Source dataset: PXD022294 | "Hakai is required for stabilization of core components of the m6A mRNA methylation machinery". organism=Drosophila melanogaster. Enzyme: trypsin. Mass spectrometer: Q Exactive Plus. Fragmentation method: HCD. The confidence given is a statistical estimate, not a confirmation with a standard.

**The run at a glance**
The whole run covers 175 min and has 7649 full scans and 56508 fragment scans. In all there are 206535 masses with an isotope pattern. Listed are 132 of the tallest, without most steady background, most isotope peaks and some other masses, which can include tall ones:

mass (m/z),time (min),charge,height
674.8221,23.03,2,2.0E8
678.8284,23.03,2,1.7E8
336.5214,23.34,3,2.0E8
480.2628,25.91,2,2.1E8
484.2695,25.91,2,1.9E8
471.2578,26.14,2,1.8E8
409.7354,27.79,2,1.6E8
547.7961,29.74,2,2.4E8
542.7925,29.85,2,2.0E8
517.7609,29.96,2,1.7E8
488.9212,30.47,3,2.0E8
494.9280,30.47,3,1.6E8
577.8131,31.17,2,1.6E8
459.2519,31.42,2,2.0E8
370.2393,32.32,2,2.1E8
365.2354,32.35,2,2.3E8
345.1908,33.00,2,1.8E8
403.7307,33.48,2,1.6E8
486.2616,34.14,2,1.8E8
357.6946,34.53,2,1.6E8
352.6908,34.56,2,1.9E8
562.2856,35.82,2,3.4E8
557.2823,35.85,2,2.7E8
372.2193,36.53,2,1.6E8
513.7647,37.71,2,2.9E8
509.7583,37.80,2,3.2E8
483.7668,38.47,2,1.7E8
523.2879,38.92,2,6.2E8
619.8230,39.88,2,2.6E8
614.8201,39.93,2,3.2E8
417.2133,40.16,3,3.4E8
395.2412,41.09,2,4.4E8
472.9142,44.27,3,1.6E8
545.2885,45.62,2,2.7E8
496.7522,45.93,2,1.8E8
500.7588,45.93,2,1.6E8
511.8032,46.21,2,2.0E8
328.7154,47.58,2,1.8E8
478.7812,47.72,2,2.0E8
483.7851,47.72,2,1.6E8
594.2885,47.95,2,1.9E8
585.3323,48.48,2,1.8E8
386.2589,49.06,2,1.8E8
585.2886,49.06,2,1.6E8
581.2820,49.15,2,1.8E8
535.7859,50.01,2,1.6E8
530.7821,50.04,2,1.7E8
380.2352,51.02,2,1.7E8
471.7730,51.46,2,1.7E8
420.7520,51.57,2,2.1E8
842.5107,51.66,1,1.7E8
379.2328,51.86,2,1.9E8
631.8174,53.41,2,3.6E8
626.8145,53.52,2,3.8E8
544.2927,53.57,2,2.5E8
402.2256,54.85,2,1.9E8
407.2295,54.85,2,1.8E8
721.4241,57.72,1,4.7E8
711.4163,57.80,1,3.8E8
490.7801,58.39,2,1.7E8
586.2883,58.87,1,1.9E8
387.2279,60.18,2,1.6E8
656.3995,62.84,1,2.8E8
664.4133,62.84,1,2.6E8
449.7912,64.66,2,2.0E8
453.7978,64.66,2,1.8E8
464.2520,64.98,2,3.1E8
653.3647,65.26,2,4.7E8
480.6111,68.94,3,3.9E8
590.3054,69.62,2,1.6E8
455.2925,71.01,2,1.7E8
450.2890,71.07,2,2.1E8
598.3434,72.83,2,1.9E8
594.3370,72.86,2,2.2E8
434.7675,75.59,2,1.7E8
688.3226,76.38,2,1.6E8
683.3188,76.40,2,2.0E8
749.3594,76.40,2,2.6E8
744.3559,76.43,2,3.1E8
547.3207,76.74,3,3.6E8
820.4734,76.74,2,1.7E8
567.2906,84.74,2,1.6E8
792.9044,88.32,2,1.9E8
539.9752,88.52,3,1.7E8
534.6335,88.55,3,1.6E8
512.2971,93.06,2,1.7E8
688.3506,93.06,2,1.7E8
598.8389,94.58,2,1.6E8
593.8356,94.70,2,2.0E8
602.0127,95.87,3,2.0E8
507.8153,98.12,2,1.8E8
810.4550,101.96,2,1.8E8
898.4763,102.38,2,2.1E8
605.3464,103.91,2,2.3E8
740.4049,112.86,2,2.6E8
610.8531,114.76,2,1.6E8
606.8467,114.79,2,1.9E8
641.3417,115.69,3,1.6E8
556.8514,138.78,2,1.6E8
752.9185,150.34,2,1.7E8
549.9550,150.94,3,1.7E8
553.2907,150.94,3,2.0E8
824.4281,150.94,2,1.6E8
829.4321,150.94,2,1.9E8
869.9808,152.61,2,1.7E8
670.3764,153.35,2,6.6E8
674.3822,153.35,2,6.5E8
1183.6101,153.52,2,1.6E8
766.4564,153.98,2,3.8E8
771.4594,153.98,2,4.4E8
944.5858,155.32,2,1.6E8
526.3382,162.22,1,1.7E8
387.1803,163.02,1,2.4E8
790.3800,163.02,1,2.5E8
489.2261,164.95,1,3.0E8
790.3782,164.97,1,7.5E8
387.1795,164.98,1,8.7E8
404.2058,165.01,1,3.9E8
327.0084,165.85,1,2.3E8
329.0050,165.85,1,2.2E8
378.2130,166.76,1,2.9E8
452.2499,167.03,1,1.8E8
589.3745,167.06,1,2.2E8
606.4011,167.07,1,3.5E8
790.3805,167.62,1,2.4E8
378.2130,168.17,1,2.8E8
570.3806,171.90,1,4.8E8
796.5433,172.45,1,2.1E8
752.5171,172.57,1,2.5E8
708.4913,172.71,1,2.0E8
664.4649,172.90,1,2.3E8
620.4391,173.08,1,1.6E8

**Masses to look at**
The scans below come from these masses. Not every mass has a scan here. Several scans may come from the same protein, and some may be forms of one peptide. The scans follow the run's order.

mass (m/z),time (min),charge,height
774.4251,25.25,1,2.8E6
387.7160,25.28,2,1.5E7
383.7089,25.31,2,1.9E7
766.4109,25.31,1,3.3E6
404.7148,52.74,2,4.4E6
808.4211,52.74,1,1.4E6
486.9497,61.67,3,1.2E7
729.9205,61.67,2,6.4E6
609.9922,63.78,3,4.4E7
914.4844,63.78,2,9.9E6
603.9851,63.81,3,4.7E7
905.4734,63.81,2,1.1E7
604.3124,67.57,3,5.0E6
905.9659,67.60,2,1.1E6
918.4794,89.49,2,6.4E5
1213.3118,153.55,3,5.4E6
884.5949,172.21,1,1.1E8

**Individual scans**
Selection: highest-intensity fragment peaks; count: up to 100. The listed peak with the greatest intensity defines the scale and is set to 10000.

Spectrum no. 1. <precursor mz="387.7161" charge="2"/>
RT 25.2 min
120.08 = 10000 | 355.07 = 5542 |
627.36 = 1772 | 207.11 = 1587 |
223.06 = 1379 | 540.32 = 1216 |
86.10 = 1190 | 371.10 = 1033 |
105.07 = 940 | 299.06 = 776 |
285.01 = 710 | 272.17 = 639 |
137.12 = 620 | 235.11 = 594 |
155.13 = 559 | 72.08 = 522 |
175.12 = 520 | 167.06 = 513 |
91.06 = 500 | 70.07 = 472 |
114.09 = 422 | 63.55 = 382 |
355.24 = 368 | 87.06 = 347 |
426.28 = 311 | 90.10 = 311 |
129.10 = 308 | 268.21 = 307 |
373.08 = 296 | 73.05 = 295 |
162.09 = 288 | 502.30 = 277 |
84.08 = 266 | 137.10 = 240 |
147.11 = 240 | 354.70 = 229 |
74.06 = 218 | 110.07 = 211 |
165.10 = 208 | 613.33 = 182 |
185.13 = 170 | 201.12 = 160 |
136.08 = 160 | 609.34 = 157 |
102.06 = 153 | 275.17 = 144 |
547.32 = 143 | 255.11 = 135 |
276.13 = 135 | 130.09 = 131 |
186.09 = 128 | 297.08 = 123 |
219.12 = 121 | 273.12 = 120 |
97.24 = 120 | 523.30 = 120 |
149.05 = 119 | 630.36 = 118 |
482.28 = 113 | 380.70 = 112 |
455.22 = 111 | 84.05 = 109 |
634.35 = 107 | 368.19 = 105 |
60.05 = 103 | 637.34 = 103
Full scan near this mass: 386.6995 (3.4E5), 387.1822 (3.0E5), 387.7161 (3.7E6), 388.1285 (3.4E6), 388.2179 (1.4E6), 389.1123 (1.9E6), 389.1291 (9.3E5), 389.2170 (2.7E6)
Proposed sequence: FSNASLK[Label:13C(6)15N(2)]
Reliability: almost certain, 99%
Protein: IGF-II mRNA-binding protein, isoform K (Imp, Q0KHU2)
Ions assigned: y(1) (155.13) | y(2) (268.21) | y(3) (355.24) | y(4) (426.28) | y(5) (540.32) | y(6) (627.36) | b(2) (235.11) | y(1)-H2O (137.12) | y(5)-NH3 (523.30) | y(6)-H2O (609.34) | a(2) (207.11) | int. NA (186.09) | int. SL (201.12) | int. SNA-H2O (255.11) | int. SNA (273.12) | Imm-S (60.05) | Imm-L/I (86.10) | Imm-N (87.06) | Imm-F (120.08)

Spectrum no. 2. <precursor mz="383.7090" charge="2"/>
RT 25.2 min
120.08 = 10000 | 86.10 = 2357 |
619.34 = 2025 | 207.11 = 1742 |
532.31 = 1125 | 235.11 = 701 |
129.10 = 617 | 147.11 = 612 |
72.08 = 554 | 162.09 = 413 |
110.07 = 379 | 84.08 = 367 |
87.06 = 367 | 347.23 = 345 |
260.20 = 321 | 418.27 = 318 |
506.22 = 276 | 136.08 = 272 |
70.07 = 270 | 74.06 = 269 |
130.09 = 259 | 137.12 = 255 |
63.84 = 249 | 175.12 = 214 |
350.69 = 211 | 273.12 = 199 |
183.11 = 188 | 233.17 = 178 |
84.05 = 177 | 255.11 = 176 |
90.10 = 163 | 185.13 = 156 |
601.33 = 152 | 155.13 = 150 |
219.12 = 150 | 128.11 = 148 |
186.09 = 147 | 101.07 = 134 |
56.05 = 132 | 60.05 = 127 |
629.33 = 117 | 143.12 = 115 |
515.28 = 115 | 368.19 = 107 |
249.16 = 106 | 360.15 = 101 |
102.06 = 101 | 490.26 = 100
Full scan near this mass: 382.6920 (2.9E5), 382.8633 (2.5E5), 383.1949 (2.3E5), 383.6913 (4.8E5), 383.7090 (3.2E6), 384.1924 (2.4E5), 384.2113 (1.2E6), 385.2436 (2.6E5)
Relative to scan 1, the neutral mass is about 8.01 Da lighter. Shared peaks include scan 1's b(2). Moved by the same mass: that scan's y(1) to 147.11, y(2) to 260.20, y(3) to 347.23, y(4) to 418.27, y(5) to 532.31.
Proposed sequence: FSNASLK
Reliability: almost certain, 99%
Protein: IGF-II mRNA-binding protein, isoform K (Imp, Q0KHU2)
Ions assigned: y(1) (147.11) | y(2) (260.20) | y(3) (347.23) | y(4) (418.27) | y(5) (532.31) | y(6) (619.34) | b(2) (235.11) | y(1)-H2O (129.10) | y(1)-NH3 (130.09) | y(5)-NH3 (515.28) | y(6)-H2O (601.33) | a(2) (207.11) | int. NA (186.09) | int. SNA-H2O (255.11) | int. SNA (273.12) | int. SNAS (360.15) | Imm-S (60.05) | Imm-K-NH3 (84.08) | Imm-L/I (86.10) | Imm-N (87.06) | Imm-F (120.08)

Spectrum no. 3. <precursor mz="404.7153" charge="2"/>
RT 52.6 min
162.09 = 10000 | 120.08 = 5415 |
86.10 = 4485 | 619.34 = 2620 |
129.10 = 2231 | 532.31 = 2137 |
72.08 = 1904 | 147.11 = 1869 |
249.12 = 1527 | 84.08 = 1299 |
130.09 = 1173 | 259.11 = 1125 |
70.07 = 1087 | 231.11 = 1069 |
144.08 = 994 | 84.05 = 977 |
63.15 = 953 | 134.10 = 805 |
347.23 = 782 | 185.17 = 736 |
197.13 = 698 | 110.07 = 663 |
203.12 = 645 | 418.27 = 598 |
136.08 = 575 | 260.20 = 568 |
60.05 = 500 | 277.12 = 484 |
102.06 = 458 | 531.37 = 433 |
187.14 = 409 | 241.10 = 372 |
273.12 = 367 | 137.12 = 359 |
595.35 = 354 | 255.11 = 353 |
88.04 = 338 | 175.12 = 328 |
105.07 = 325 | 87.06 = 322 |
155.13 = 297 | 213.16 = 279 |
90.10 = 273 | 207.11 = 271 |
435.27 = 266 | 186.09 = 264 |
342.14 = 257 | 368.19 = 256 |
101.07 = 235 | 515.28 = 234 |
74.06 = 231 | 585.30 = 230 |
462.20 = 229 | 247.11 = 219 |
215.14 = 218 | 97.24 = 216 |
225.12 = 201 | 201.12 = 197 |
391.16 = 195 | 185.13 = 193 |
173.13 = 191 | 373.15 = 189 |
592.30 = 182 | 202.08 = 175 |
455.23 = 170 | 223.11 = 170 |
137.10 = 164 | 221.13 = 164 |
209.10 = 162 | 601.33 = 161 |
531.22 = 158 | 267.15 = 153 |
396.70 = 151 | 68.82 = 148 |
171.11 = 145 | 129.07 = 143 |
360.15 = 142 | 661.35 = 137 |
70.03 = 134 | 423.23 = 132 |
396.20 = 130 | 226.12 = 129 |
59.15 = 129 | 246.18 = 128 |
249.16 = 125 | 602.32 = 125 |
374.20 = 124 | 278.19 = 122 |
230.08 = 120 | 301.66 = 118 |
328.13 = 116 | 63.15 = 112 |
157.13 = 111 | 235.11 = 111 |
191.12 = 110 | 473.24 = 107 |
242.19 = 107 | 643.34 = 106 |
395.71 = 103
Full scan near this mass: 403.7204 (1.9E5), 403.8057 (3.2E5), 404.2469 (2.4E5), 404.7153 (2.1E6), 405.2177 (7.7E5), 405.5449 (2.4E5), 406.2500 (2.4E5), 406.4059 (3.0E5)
Compared with scan 2, the neutral mass is about 42.01 Da heavier. Recurring here: that scan's y(1), y(2), y(3), y(4), y(5) and y(6). Moved by the same mass: that scan's b(2) to 277.12.
Proposed sequence: [Acetyl]-FSNASLK
Reliability: highly likely, 85%
Protein: IGF-II mRNA-binding protein, isoform K (Imp, Q0KHU2)
Ions assigned: y(1) (147.11) | y(2) (260.20) | y(3) (347.23) | y(4) (418.27) | y(5) (532.31) | y(6) (619.34) | b(2) (277.12) | b(3) (391.16) | b(4) (462.20) | y(1)-H2O (129.10) | y(1)-NH3 (130.09) | y(2)-H2O (242.19) | y(4)-NH3++ (201.12) | y(5)-NH3 (515.28) | y(6)-H2O (601.33) | y(6)-NH3 (602.32) | y(6)-NH3++ (301.66) | b(2)-H2O (259.11) | b(3)-H2O (373.15) | b(5)-H2O (531.22) | a(1) (162.09) | a(2) (249.12) | precursor-H2O++ (395.71) | precursor-NH3++ (396.20) | int. NA (186.09) | int. SN (202.08) | int. SNA-H2O (255.11) | int. SNA (273.12) | int. SNAS (360.15) | Imm-S (60.05) | Imm-K-NH3 (84.08) | Imm-L/I (86.10) | Imm-N (87.06) | Imm-F (120.08)

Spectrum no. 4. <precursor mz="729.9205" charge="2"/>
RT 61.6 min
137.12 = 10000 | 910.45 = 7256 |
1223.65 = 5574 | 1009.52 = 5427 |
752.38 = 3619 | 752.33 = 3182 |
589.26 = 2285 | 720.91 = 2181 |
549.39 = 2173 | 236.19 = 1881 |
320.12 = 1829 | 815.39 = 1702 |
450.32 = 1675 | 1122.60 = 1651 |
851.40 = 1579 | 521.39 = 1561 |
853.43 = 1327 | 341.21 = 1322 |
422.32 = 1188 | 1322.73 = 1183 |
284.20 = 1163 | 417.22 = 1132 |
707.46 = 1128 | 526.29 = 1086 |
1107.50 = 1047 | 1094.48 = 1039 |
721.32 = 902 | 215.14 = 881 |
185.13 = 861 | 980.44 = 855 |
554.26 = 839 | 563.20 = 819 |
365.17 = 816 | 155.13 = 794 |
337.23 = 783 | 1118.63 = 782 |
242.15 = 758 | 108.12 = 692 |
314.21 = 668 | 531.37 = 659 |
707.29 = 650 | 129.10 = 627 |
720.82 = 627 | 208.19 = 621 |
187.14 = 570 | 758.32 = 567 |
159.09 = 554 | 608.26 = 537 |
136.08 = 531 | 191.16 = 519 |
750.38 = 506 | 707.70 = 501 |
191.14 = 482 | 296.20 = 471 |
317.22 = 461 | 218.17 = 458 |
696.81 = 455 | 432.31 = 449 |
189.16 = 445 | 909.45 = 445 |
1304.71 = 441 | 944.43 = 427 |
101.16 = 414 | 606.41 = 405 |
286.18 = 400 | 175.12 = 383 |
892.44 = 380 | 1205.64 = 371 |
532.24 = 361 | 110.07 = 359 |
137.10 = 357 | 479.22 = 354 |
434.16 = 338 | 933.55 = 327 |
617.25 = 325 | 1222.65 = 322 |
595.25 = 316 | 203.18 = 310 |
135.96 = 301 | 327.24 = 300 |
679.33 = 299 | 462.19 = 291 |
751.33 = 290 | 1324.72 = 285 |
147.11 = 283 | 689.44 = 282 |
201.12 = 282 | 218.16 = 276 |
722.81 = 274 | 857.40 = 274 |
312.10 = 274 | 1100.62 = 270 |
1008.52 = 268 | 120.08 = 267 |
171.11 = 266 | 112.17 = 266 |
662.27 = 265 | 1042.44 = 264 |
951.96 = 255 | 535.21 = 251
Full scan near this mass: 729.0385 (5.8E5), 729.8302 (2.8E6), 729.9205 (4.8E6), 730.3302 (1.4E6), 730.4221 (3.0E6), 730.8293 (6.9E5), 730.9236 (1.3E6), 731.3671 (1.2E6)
Proposed sequence: K[Label:13C(6)15N(2)]VTIVGTPEGQWK[Label:13C(6)15N(2)]
Reliability: almost certain, 99%
Protein: IGF-II mRNA-binding protein, isoform K (Imp, Q0KHU2)
Ions assigned: y(1) (155.13) | y(2) (341.21) | y(4) (526.29) | y(6) (752.38) | y(7) (853.43) | y(8) (910.45) | y(9) (1009.52) | y(10) (1122.60) | y(11) (1223.65) | y(12) (1322.73) | b(2) (236.19) | b(3) (337.23) | b(4) (450.32) | b(5) (549.39) | b(6) (606.41) | b(7) (707.46) | b(9) (933.55) | b(11) (1118.63) | b(12) (1304.71) | y(1)-H2O (137.12) | y(8)-H2O (892.44) | y(11)-H2O (1205.64) | b(2)-H2O (218.17) | b(4)-H2O (432.31) | b(5)-H2O (531.37) | b(7)-H2O (689.44) | b(11)-H2O (1100.62) | a(2) (208.19) | a(4) (422.32) | a(5) (521.39) | precursor-H2O++ (720.91) | int. TI-CO (187.14) | int. VT (201.12) | int. TI (215.14) | int. VTI-H2O (296.20) | int. VTI (314.21) | Imm-W (159.09)

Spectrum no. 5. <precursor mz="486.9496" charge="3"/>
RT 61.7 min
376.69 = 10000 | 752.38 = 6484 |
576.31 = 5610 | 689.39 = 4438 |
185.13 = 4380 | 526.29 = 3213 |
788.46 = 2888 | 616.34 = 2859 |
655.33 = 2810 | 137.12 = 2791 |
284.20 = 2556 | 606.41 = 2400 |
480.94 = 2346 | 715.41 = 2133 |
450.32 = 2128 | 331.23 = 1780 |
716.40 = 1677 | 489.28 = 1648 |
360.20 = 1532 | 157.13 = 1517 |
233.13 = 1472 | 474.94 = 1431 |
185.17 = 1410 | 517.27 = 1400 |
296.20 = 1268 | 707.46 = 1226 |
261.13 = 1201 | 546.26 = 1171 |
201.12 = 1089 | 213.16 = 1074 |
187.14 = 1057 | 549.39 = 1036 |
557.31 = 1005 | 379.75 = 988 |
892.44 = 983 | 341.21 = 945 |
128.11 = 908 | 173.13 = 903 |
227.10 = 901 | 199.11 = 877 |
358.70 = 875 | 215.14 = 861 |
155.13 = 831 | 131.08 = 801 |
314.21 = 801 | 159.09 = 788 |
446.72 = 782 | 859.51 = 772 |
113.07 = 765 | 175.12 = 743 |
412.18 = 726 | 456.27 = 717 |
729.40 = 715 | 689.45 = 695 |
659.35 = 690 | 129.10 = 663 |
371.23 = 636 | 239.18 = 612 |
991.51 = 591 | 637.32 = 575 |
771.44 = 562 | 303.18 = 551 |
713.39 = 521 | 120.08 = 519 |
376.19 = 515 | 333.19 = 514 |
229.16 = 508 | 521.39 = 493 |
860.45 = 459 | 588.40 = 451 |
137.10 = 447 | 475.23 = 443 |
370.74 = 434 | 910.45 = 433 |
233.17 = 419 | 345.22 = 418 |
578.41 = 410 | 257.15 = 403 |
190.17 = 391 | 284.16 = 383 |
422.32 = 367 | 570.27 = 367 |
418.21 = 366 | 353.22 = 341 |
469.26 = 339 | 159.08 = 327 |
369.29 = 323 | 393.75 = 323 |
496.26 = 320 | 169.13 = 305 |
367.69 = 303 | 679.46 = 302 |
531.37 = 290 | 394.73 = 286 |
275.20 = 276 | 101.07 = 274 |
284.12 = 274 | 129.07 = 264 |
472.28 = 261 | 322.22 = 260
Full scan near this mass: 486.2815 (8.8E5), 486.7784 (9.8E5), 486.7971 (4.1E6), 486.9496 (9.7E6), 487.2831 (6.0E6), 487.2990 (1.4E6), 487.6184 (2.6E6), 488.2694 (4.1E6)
The same neutral mass as scan 4, in a different charge state and at about the same time. The peaks in common include scan 4's b(5), b(6), b(7), y(1), y(2), y(4), y(6) and y(8).
Proposed sequence: K[Label:13C(6)15N(2)]VTIVGTPEGQWK[Label:13C(6)15N(2)]
Reliability: almost certain, 99%
Protein: IGF-II mRNA-binding protein, isoform K (Imp, Q0KHU2)
Ions assigned: y(1) (155.13) | y(2) (341.21) | y(3) (469.26) | y(4) (526.29) | y(5) (655.33) | y(6) (752.38) | y(6)++ (376.69) | y(8) (910.45) | b(4) (450.32) | b(5) (549.39) | b(5)++ (275.20) | b(6) (606.41) | b(7) (707.46) | y(1)-H2O (137.12) | y(5)-H2O (637.32) | y(6)-H2O++ (367.69) | y(7)-H2O++ (418.21) | y(8)-H2O (892.44) | y(8)-H2O++ (446.72) | y(9)-H2O (991.51) | y(9)-H2O++ (496.26) | b(5)-H2O (531.37) | b(6)-H2O (588.40) | b(7)-H2O (689.45) | b(7)-H2O++ (345.22) | b(8)-H2O++ (393.75) | a(4) (422.32) | a(5) (521.39) | a(6) (578.41) | a(7) (679.46) | precursor-H2O+++ (480.94) | int. PEG (284.12) | int. VTI-H2O (296.20) | int. VTI (314.21) | int. TIVG (371.23) | int. PEGQ (412.18) | Imm-Q (101.07) | Imm-W (159.09)

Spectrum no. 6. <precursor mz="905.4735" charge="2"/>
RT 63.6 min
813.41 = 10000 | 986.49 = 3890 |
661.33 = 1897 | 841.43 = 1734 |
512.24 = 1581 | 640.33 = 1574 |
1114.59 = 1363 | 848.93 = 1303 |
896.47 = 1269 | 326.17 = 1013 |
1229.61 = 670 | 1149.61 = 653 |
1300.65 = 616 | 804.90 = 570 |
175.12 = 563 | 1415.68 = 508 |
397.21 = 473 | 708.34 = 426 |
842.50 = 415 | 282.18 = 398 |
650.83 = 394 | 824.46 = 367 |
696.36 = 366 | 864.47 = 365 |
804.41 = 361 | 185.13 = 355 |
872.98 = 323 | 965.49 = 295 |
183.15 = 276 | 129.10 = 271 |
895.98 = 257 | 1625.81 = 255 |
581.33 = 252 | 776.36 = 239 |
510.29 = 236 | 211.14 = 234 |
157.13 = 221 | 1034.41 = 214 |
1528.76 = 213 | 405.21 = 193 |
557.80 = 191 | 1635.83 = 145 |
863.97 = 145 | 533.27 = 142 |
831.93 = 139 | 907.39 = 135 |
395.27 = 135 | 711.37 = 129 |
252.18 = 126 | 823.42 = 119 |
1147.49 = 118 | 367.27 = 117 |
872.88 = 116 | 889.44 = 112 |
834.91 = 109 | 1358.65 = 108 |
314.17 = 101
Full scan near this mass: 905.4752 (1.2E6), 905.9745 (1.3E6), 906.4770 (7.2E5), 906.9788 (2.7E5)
Proposed sequence: IAPLDADKPLDQQTER
Reliability: almost certain, 99%
Protein: IGF-II mRNA-binding protein, isoform K (Imp, Q0KHU2)
Ions assigned: y(1) (175.12) | y(3) (405.21) | y(4) (533.27) | y(5) (661.33) | y(6) (776.36) | y(7) (889.44) | y(8) (986.49) | y(9) (1114.59) | y(9)++ (557.80) | y(10) (1229.61) | y(11) (1300.65) | y(11)++ (650.83) | y(12) (1415.68) | y(12)++ (708.34) | y(13) (1528.76) | y(14) (1625.81) | y(14)++ (813.41) | y(15)++ (848.93) | b(2) (185.13) | b(3) (282.18) | b(4) (395.27) | b(5) (510.29) | b(6) (581.33) | b(7) (696.36) | b(8) (824.46) | b(11) (1149.61) | b(15) (1635.83) | y(14)-H2O++ (804.41) | y(14)-NH3++ (804.90) | a(2) (157.13) | a(4) (367.27) | precursor-H2O++ (896.47) | int. PL-CO (183.15) | int. PL (211.14) | int. PLD (326.17) | int. APLD (397.21) | int. PLDAD (512.24) | int. PLDADK (640.33)

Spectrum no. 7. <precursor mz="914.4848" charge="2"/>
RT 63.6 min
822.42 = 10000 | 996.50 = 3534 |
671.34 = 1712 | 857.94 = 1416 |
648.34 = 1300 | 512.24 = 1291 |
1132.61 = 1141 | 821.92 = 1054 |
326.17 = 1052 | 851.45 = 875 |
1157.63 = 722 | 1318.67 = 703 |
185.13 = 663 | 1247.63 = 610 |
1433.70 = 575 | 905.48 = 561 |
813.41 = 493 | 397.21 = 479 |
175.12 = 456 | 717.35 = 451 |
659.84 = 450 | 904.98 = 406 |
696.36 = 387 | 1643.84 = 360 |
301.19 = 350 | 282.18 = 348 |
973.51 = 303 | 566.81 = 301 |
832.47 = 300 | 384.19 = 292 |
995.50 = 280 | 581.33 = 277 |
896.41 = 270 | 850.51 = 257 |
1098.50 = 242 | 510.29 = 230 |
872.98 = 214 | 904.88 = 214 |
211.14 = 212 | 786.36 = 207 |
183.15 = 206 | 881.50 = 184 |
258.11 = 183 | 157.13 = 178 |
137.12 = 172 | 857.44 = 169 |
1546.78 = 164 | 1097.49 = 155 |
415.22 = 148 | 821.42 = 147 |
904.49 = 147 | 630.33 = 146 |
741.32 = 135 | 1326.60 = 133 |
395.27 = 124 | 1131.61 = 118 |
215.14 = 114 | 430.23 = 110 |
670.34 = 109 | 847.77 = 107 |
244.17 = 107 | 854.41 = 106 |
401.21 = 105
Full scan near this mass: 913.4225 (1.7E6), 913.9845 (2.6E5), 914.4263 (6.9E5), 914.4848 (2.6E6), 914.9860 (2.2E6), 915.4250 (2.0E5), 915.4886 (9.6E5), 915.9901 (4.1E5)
Relative to scan 6, this peptide measures about 18.02 Da heavier. The peaks in common include that scan's b(2), b(3), b(4), b(5), b(6) and b(7). Shifted by that mass, divided by the ion's charge: that scan's y(9) to 1132.61, y(9)++ to 566.81, y(10) to 1247.63, y(11) to 1318.67, y(11)++ to 659.84.
Proposed sequence: IAPLDADK[Label:13C(6)15N(2)]PLDQQTER[Label:13C(6)15N(4)]
Reliability: almost certain, 99%
Protein: IGF-II mRNA-binding protein, isoform K (Imp, Q0KHU2)
Ions assigned: y(3) (415.22) | y(5) (671.34) | y(6) (786.36) | y(8) (996.50) | y(9) (1132.61) | y(9)++ (566.81) | y(10) (1247.63) | y(11) (1318.67) | y(11)++ (659.84) | y(12) (1433.70) | y(12)++ (717.35) | y(13) (1546.78) | y(15)++ (857.94) | b(2) (185.13) | b(3) (282.18) | b(4) (395.27) | b(5) (510.29) | b(6) (581.33) | b(7) (696.36) | b(8) (832.47) | b(11) (1157.63) | b(15) (1643.84) | b(15)++ (822.42) | y(3)-H2O (397.21) | b(15)-H2O++ (813.41) | a(2) (157.13) | precursor-H2O++ (905.48) | int. PL-CO (183.15) | int. PL (211.14) | int. PLD (326.17) | int. PLDAD (512.24) | int. PLDADK[Label:13C(6)15N(2)] (648.34)

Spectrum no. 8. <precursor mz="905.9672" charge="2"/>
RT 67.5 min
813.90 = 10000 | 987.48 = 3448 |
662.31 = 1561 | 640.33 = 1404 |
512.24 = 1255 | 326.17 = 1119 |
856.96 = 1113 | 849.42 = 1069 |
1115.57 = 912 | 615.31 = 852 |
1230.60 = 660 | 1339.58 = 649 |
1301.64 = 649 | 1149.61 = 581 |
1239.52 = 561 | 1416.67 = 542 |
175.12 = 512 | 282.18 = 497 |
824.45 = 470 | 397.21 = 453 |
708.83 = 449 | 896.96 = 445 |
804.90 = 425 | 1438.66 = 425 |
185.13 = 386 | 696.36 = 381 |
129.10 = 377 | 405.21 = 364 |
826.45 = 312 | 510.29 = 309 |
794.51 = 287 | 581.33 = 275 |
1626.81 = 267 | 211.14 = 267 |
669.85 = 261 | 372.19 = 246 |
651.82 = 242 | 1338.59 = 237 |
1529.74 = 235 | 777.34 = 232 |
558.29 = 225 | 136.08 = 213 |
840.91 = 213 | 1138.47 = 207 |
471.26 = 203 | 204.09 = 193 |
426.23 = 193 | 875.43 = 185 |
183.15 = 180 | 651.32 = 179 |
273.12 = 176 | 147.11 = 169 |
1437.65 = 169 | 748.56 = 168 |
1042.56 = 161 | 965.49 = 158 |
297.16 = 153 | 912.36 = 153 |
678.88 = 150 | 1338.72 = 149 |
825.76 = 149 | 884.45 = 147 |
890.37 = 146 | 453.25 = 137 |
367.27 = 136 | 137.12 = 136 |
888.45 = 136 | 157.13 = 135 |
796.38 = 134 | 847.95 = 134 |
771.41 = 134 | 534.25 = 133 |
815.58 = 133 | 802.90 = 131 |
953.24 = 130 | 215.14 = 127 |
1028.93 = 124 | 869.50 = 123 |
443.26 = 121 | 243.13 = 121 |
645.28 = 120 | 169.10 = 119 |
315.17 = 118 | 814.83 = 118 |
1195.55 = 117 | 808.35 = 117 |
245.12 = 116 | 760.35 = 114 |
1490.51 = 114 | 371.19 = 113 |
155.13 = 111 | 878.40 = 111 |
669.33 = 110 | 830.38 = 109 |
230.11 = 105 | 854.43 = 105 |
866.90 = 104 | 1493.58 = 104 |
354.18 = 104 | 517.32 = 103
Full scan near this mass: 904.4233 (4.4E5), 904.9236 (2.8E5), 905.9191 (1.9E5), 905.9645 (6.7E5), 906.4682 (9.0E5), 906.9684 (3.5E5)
Compared with scan 6, the neutral mass is about 0.99 Da heavier. The peaks in common include scan 6's b(3), b(5), b(6), b(7), b(8), b(11), y(1) and y(3). Shifted by that mass: scan 6's y(4) to 534.25, y(5) to 662.31, y(6) to 777.34, y(8) to 987.48, y(9) to 1115.57.
Proposed sequence: IAPLDADKPLDQQ[Deamidated]TER
Reliability: highly likely, 95%
Protein: IGF-II mRNA-binding protein, isoform K (Imp, Q0KHU2)
Ions assigned: y(1) (175.12) | y(3) (405.21) | y(4) (534.25) | y(5) (662.31) | y(6) (777.34) | y(8) (987.48) | y(9) (1115.57) | y(9)++ (558.29) | y(10) (1230.60) | y(11) (1301.64) | y(11)++ (651.32) | y(12) (1416.67) | y(12)++ (708.83) | y(13) (1529.74) | y(14) (1626.81) | y(14)++ (813.90) | y(15)++ (849.42) | b(2) (185.13) | b(3) (282.18) | b(5) (510.29) | b(6) (581.33) | b(7) (696.36) | b(8) (824.45) | b(11) (1149.61) | y(5)-NH3 (645.28) | y(14)-H2O++ (804.90) | y(15)-NH3++ (840.91) | a(2) (157.13) | precursor-H2O++ (896.96) | int. AP (169.10) | int. PL-CO (183.15) | int. PL (211.14) | int. ADK (315.17) | int. PLD (326.17) | int. APLD (397.21) | int. PLDAD (512.24) | int. PLDADK (640.33) | y(11)++ 13C (651.82)

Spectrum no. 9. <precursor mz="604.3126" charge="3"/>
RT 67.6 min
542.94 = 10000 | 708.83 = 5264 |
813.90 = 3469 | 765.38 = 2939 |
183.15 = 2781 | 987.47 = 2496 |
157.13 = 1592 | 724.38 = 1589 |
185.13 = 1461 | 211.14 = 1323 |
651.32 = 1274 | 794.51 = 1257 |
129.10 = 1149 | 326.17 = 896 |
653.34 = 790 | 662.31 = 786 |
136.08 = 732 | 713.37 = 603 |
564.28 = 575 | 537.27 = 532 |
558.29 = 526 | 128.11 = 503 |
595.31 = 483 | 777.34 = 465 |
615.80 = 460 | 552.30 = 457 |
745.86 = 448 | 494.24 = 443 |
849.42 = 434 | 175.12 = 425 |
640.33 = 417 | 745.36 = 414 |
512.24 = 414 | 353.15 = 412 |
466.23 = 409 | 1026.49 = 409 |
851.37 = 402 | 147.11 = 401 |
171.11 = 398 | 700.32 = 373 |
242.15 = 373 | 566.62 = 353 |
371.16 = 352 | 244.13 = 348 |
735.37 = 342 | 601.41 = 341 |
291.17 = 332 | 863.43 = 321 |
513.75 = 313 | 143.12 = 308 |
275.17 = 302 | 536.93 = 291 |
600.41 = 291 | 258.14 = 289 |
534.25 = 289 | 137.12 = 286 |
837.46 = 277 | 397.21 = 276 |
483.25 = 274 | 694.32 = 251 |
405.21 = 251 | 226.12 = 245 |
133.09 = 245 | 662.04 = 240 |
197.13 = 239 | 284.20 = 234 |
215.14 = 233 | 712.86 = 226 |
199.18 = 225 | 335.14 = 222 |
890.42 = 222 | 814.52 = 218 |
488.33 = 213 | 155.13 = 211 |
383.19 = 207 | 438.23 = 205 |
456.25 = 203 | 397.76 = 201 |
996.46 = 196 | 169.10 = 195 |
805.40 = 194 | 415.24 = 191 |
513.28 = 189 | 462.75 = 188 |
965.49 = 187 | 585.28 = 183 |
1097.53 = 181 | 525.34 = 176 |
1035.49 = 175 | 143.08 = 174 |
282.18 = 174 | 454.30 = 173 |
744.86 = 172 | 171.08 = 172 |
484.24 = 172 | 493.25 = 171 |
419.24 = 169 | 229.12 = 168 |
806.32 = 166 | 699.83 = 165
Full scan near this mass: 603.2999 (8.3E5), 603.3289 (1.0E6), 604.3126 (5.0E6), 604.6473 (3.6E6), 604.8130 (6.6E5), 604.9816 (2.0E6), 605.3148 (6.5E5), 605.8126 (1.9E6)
The same neutral mass as scan 8, in a different charge state and at about the same time. Shared peaks include that scan's y(5), y(6), y(8), y(9)++, y(11)++, y(12)++, y(14)++ and y(15)++.
Proposed sequence: IAPLDADKPLDQQ[Deamidated]TER
Reliability: highly likely, 90%
Competing matches: IAPLDADKPLDQ[Deamidated]QTER [less likely, 10%]
Protein: IGF-II mRNA-binding protein, isoform K (Imp, Q0KHU2)
Ions assigned under the best match: y(1) (175.12) | y(3) (405.21) | y(4) (534.25) | y(5) (662.31) | y(6) (777.34) | y(7) (890.42) | y(8) (987.47) | y(8)++ (494.24) | y(9)++ (558.29) | y(10)++ (615.80) | y(11)++ (651.32) | y(12)++ (708.83) | y(13)++ (765.38) | y(14)++ (813.90) | y(14)+++ (542.94) | y(15)++ (849.42) | y(15)+++ (566.62) | b(2) (185.13) | b(3) (282.18) | y(12)-H2O++ (699.83) | y(12)-NH3++ (700.32) | a(2) (157.13) | int. PLD (326.17) | int. APLD (397.21) | int. PLDAD (512.24) | int. PLDADK (640.33)

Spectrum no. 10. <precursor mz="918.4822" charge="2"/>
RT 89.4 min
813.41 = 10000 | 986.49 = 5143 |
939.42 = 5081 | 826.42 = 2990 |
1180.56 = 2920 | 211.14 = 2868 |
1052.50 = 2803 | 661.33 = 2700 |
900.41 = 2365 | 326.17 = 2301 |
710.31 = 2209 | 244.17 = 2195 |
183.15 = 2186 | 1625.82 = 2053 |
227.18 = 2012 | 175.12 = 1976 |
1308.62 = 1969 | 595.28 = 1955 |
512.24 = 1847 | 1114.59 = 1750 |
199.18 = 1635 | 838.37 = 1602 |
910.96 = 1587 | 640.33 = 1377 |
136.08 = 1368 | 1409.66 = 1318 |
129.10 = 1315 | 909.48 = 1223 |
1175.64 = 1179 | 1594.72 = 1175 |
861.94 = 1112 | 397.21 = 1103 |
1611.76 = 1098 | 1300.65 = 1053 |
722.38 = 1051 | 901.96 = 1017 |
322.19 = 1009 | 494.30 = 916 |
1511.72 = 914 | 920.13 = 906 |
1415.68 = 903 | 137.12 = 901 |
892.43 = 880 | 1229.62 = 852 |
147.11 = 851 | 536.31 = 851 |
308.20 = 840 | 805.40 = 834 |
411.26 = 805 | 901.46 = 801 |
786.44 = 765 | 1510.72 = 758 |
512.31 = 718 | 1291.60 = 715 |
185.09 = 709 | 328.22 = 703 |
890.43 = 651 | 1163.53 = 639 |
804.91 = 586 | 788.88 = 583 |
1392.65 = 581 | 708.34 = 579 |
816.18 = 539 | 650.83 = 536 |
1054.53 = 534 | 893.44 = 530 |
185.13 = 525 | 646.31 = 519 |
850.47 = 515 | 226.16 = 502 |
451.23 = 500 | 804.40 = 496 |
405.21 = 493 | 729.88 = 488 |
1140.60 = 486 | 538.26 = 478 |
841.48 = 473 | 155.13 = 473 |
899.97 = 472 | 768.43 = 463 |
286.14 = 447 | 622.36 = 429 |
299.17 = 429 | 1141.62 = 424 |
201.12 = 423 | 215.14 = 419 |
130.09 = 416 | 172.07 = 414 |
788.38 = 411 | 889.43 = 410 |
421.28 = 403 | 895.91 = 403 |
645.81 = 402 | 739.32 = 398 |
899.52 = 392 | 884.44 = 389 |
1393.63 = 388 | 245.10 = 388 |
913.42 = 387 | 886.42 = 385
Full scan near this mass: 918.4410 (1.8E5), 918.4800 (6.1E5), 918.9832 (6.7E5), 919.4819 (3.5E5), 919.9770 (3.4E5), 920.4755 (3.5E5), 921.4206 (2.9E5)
Compared with scan 6, the neutral mass is about 26.02 Da heavier. Shared peaks include scan 6's y(9), y(10), y(11), y(11)++, y(12), y(12)++, y(14) and y(14)++. Shifted by that mass: that scan's b(2) to 211.14, b(3) to 308.20, b(4) to 421.28, b(5) to 536.31, b(7) to 722.38.
Proposed sequence: [Delta:H(2)C(2)]-IAPLDADKPLDQQTER
Reliability: about even, 50%
Protein: IGF-II mRNA-binding protein, isoform K (Imp, Q0KHU2), if the peptide is right
Ions assigned: y(1) (175.12) | y(3) (405.21) | y(5) (661.33) | y(8) (986.49) | y(9) (1114.59) | y(10) (1229.62) | y(11) (1300.65) | y(11)++ (650.83) | y(12) (1415.68) | y(12)++ (708.34) | y(14) (1625.82) | y(14)++ (813.41) | b(2) (211.14) | b(3) (308.20) | b(4) (421.28) | b(5) (536.31) | b(7) (722.38) | b(8) (850.47) | b(11) (1175.64) | y(14)-H2O++ (804.40) | y(14)-NH3++ (804.91) | a(2) (183.15) | precursor-H2O++ (909.48) | int. PLD (326.17) | int. APLD (397.21) | int. PLDAD (512.24) | int. PLDADK (640.33) | y(14)-NH3++ 13C (805.40)

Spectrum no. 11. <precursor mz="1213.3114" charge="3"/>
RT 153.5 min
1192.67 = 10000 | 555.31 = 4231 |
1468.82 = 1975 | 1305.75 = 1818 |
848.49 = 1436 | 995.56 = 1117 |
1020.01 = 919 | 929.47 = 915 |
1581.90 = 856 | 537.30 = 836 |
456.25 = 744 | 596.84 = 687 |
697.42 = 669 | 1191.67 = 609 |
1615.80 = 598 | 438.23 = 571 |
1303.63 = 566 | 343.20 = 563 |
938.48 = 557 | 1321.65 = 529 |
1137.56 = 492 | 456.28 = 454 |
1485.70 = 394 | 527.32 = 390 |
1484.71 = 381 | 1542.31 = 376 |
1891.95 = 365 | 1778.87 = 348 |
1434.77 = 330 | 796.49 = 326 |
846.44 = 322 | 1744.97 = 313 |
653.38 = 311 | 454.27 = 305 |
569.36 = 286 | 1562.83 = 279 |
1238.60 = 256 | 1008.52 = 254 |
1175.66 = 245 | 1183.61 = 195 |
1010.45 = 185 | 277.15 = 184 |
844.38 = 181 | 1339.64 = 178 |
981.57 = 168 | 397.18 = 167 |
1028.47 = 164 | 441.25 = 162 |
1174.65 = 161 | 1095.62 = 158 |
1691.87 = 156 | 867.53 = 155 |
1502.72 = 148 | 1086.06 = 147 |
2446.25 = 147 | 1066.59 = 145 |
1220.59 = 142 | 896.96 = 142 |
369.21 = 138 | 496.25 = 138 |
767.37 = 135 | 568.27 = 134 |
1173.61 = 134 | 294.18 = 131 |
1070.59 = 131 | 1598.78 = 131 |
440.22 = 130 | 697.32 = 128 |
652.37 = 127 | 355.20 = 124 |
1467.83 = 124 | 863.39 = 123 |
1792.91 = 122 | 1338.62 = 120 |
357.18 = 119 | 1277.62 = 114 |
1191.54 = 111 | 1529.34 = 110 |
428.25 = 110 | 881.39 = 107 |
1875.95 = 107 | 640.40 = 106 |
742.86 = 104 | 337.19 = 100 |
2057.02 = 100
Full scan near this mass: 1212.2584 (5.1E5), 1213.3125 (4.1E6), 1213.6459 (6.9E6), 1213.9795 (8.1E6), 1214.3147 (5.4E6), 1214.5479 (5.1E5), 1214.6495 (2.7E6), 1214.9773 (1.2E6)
Proposed sequence: TPASVVPPVFPNDLQETTYLYIPNNAVGAIIGTR[Label:13C(6)15N(4)]
Reliability: almost certain, 98%
Protein: IGF-II mRNA-binding protein, isoform K (Imp, Q0KHU2)
Ions assigned: y(3) (343.20) | y(4) (456.28) | y(5) (569.36) | y(6) (640.40) | y(7) (697.42) | y(8) (796.49) | y(9) (867.53) | y(10) (981.57) | y(11) (1095.62) | y(12) (1192.67) | y(12)++ (596.84) | y(13) (1305.75) | y(13)++ (653.38) | y(14) (1468.82) | y(15) (1581.90) | y(16) (1744.97) | y(28)++ (1542.31) | b(4) (357.18) | b(5) (456.25) | b(6) (555.31) | b(7) (652.37) | b(9) (848.49) | b(10) (995.56) | b(14) (1434.77) | b(15) (1562.83) | b(16) (1691.87) | b(17) (1792.91) | b(19) (2057.02) | b(22) (2446.25) | b(5)-H2O (438.23) | b(6)-H2O (537.30) | b(18)-H2O (1875.95) | a(5) (428.25) | a(6) (527.32) | int. YL (277.15) | int. VPP (294.18) | int. PASV (355.20) | int. PNNA (397.18) | int. YLY (440.22) | int. PPVF (441.25) | int. PASVV (454.27) | int. PNNAV (496.25) | int. PNDLQ (568.27)

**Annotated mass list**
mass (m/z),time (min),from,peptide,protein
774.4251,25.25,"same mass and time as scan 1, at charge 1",FSNASLK[Label:13C(6)15N(2)],Imp
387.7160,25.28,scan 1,FSNASLK[Label:13C(6)15N(2)],Imp
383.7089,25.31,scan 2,FSNASLK,Imp
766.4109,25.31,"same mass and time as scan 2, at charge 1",FSNASLK,Imp
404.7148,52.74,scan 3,[Acetyl]-FSNASLK,Imp
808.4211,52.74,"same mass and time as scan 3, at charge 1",[Acetyl]-FSNASLK,Imp
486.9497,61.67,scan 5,K[Label:13C(6)15N(2)]VTIVGTPEGQWK[Label:13C(6)15N(2)],Imp
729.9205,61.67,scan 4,K[Label:13C(6)15N(2)]VTIVGTPEGQWK[Label:13C(6)15N(2)],Imp
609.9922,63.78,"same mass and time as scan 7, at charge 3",IAPLDADK[Label:13C(6)15N(2)]PLDQQTER[Label:13C(6)15N(4)],Imp
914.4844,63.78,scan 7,IAPLDADK[Label:13C(6)15N(2)]PLDQQTER[Label:13C(6)15N(4)],Imp
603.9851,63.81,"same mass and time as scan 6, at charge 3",IAPLDADKPLDQQTER,Imp
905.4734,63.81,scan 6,IAPLDADKPLDQQTER,Imp
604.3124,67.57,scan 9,IAPLDADKPLDQQ[Deamidated]TER (site uncertain),Imp
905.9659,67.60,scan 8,IAPLDADKPLDQQ[Deamidated]TER,Imp
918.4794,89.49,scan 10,[Delta:H(2)C(2)]-IAPLDADKPLDQQTER (uncertain),"Imp, if the peptide is right"
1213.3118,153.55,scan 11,TPASVVPPVFPNDLQETTYLYIPNNAVGAIIGTR[Label:13C(6)15N(4)],Imp
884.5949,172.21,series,"likely an ethoxylated polymer, one of a series with steps of C2H4O",-

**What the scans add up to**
- Scans 1, 2, 3, 4, 5, 6, 7, 8, 9 and 11: 4 peptides of IGF-II mRNA-binding protein, isoform K (Imp, Q0KHU2). These scans cover residues 346-379 and 389-424 of its 631 residues. Scan 10 may belong here too.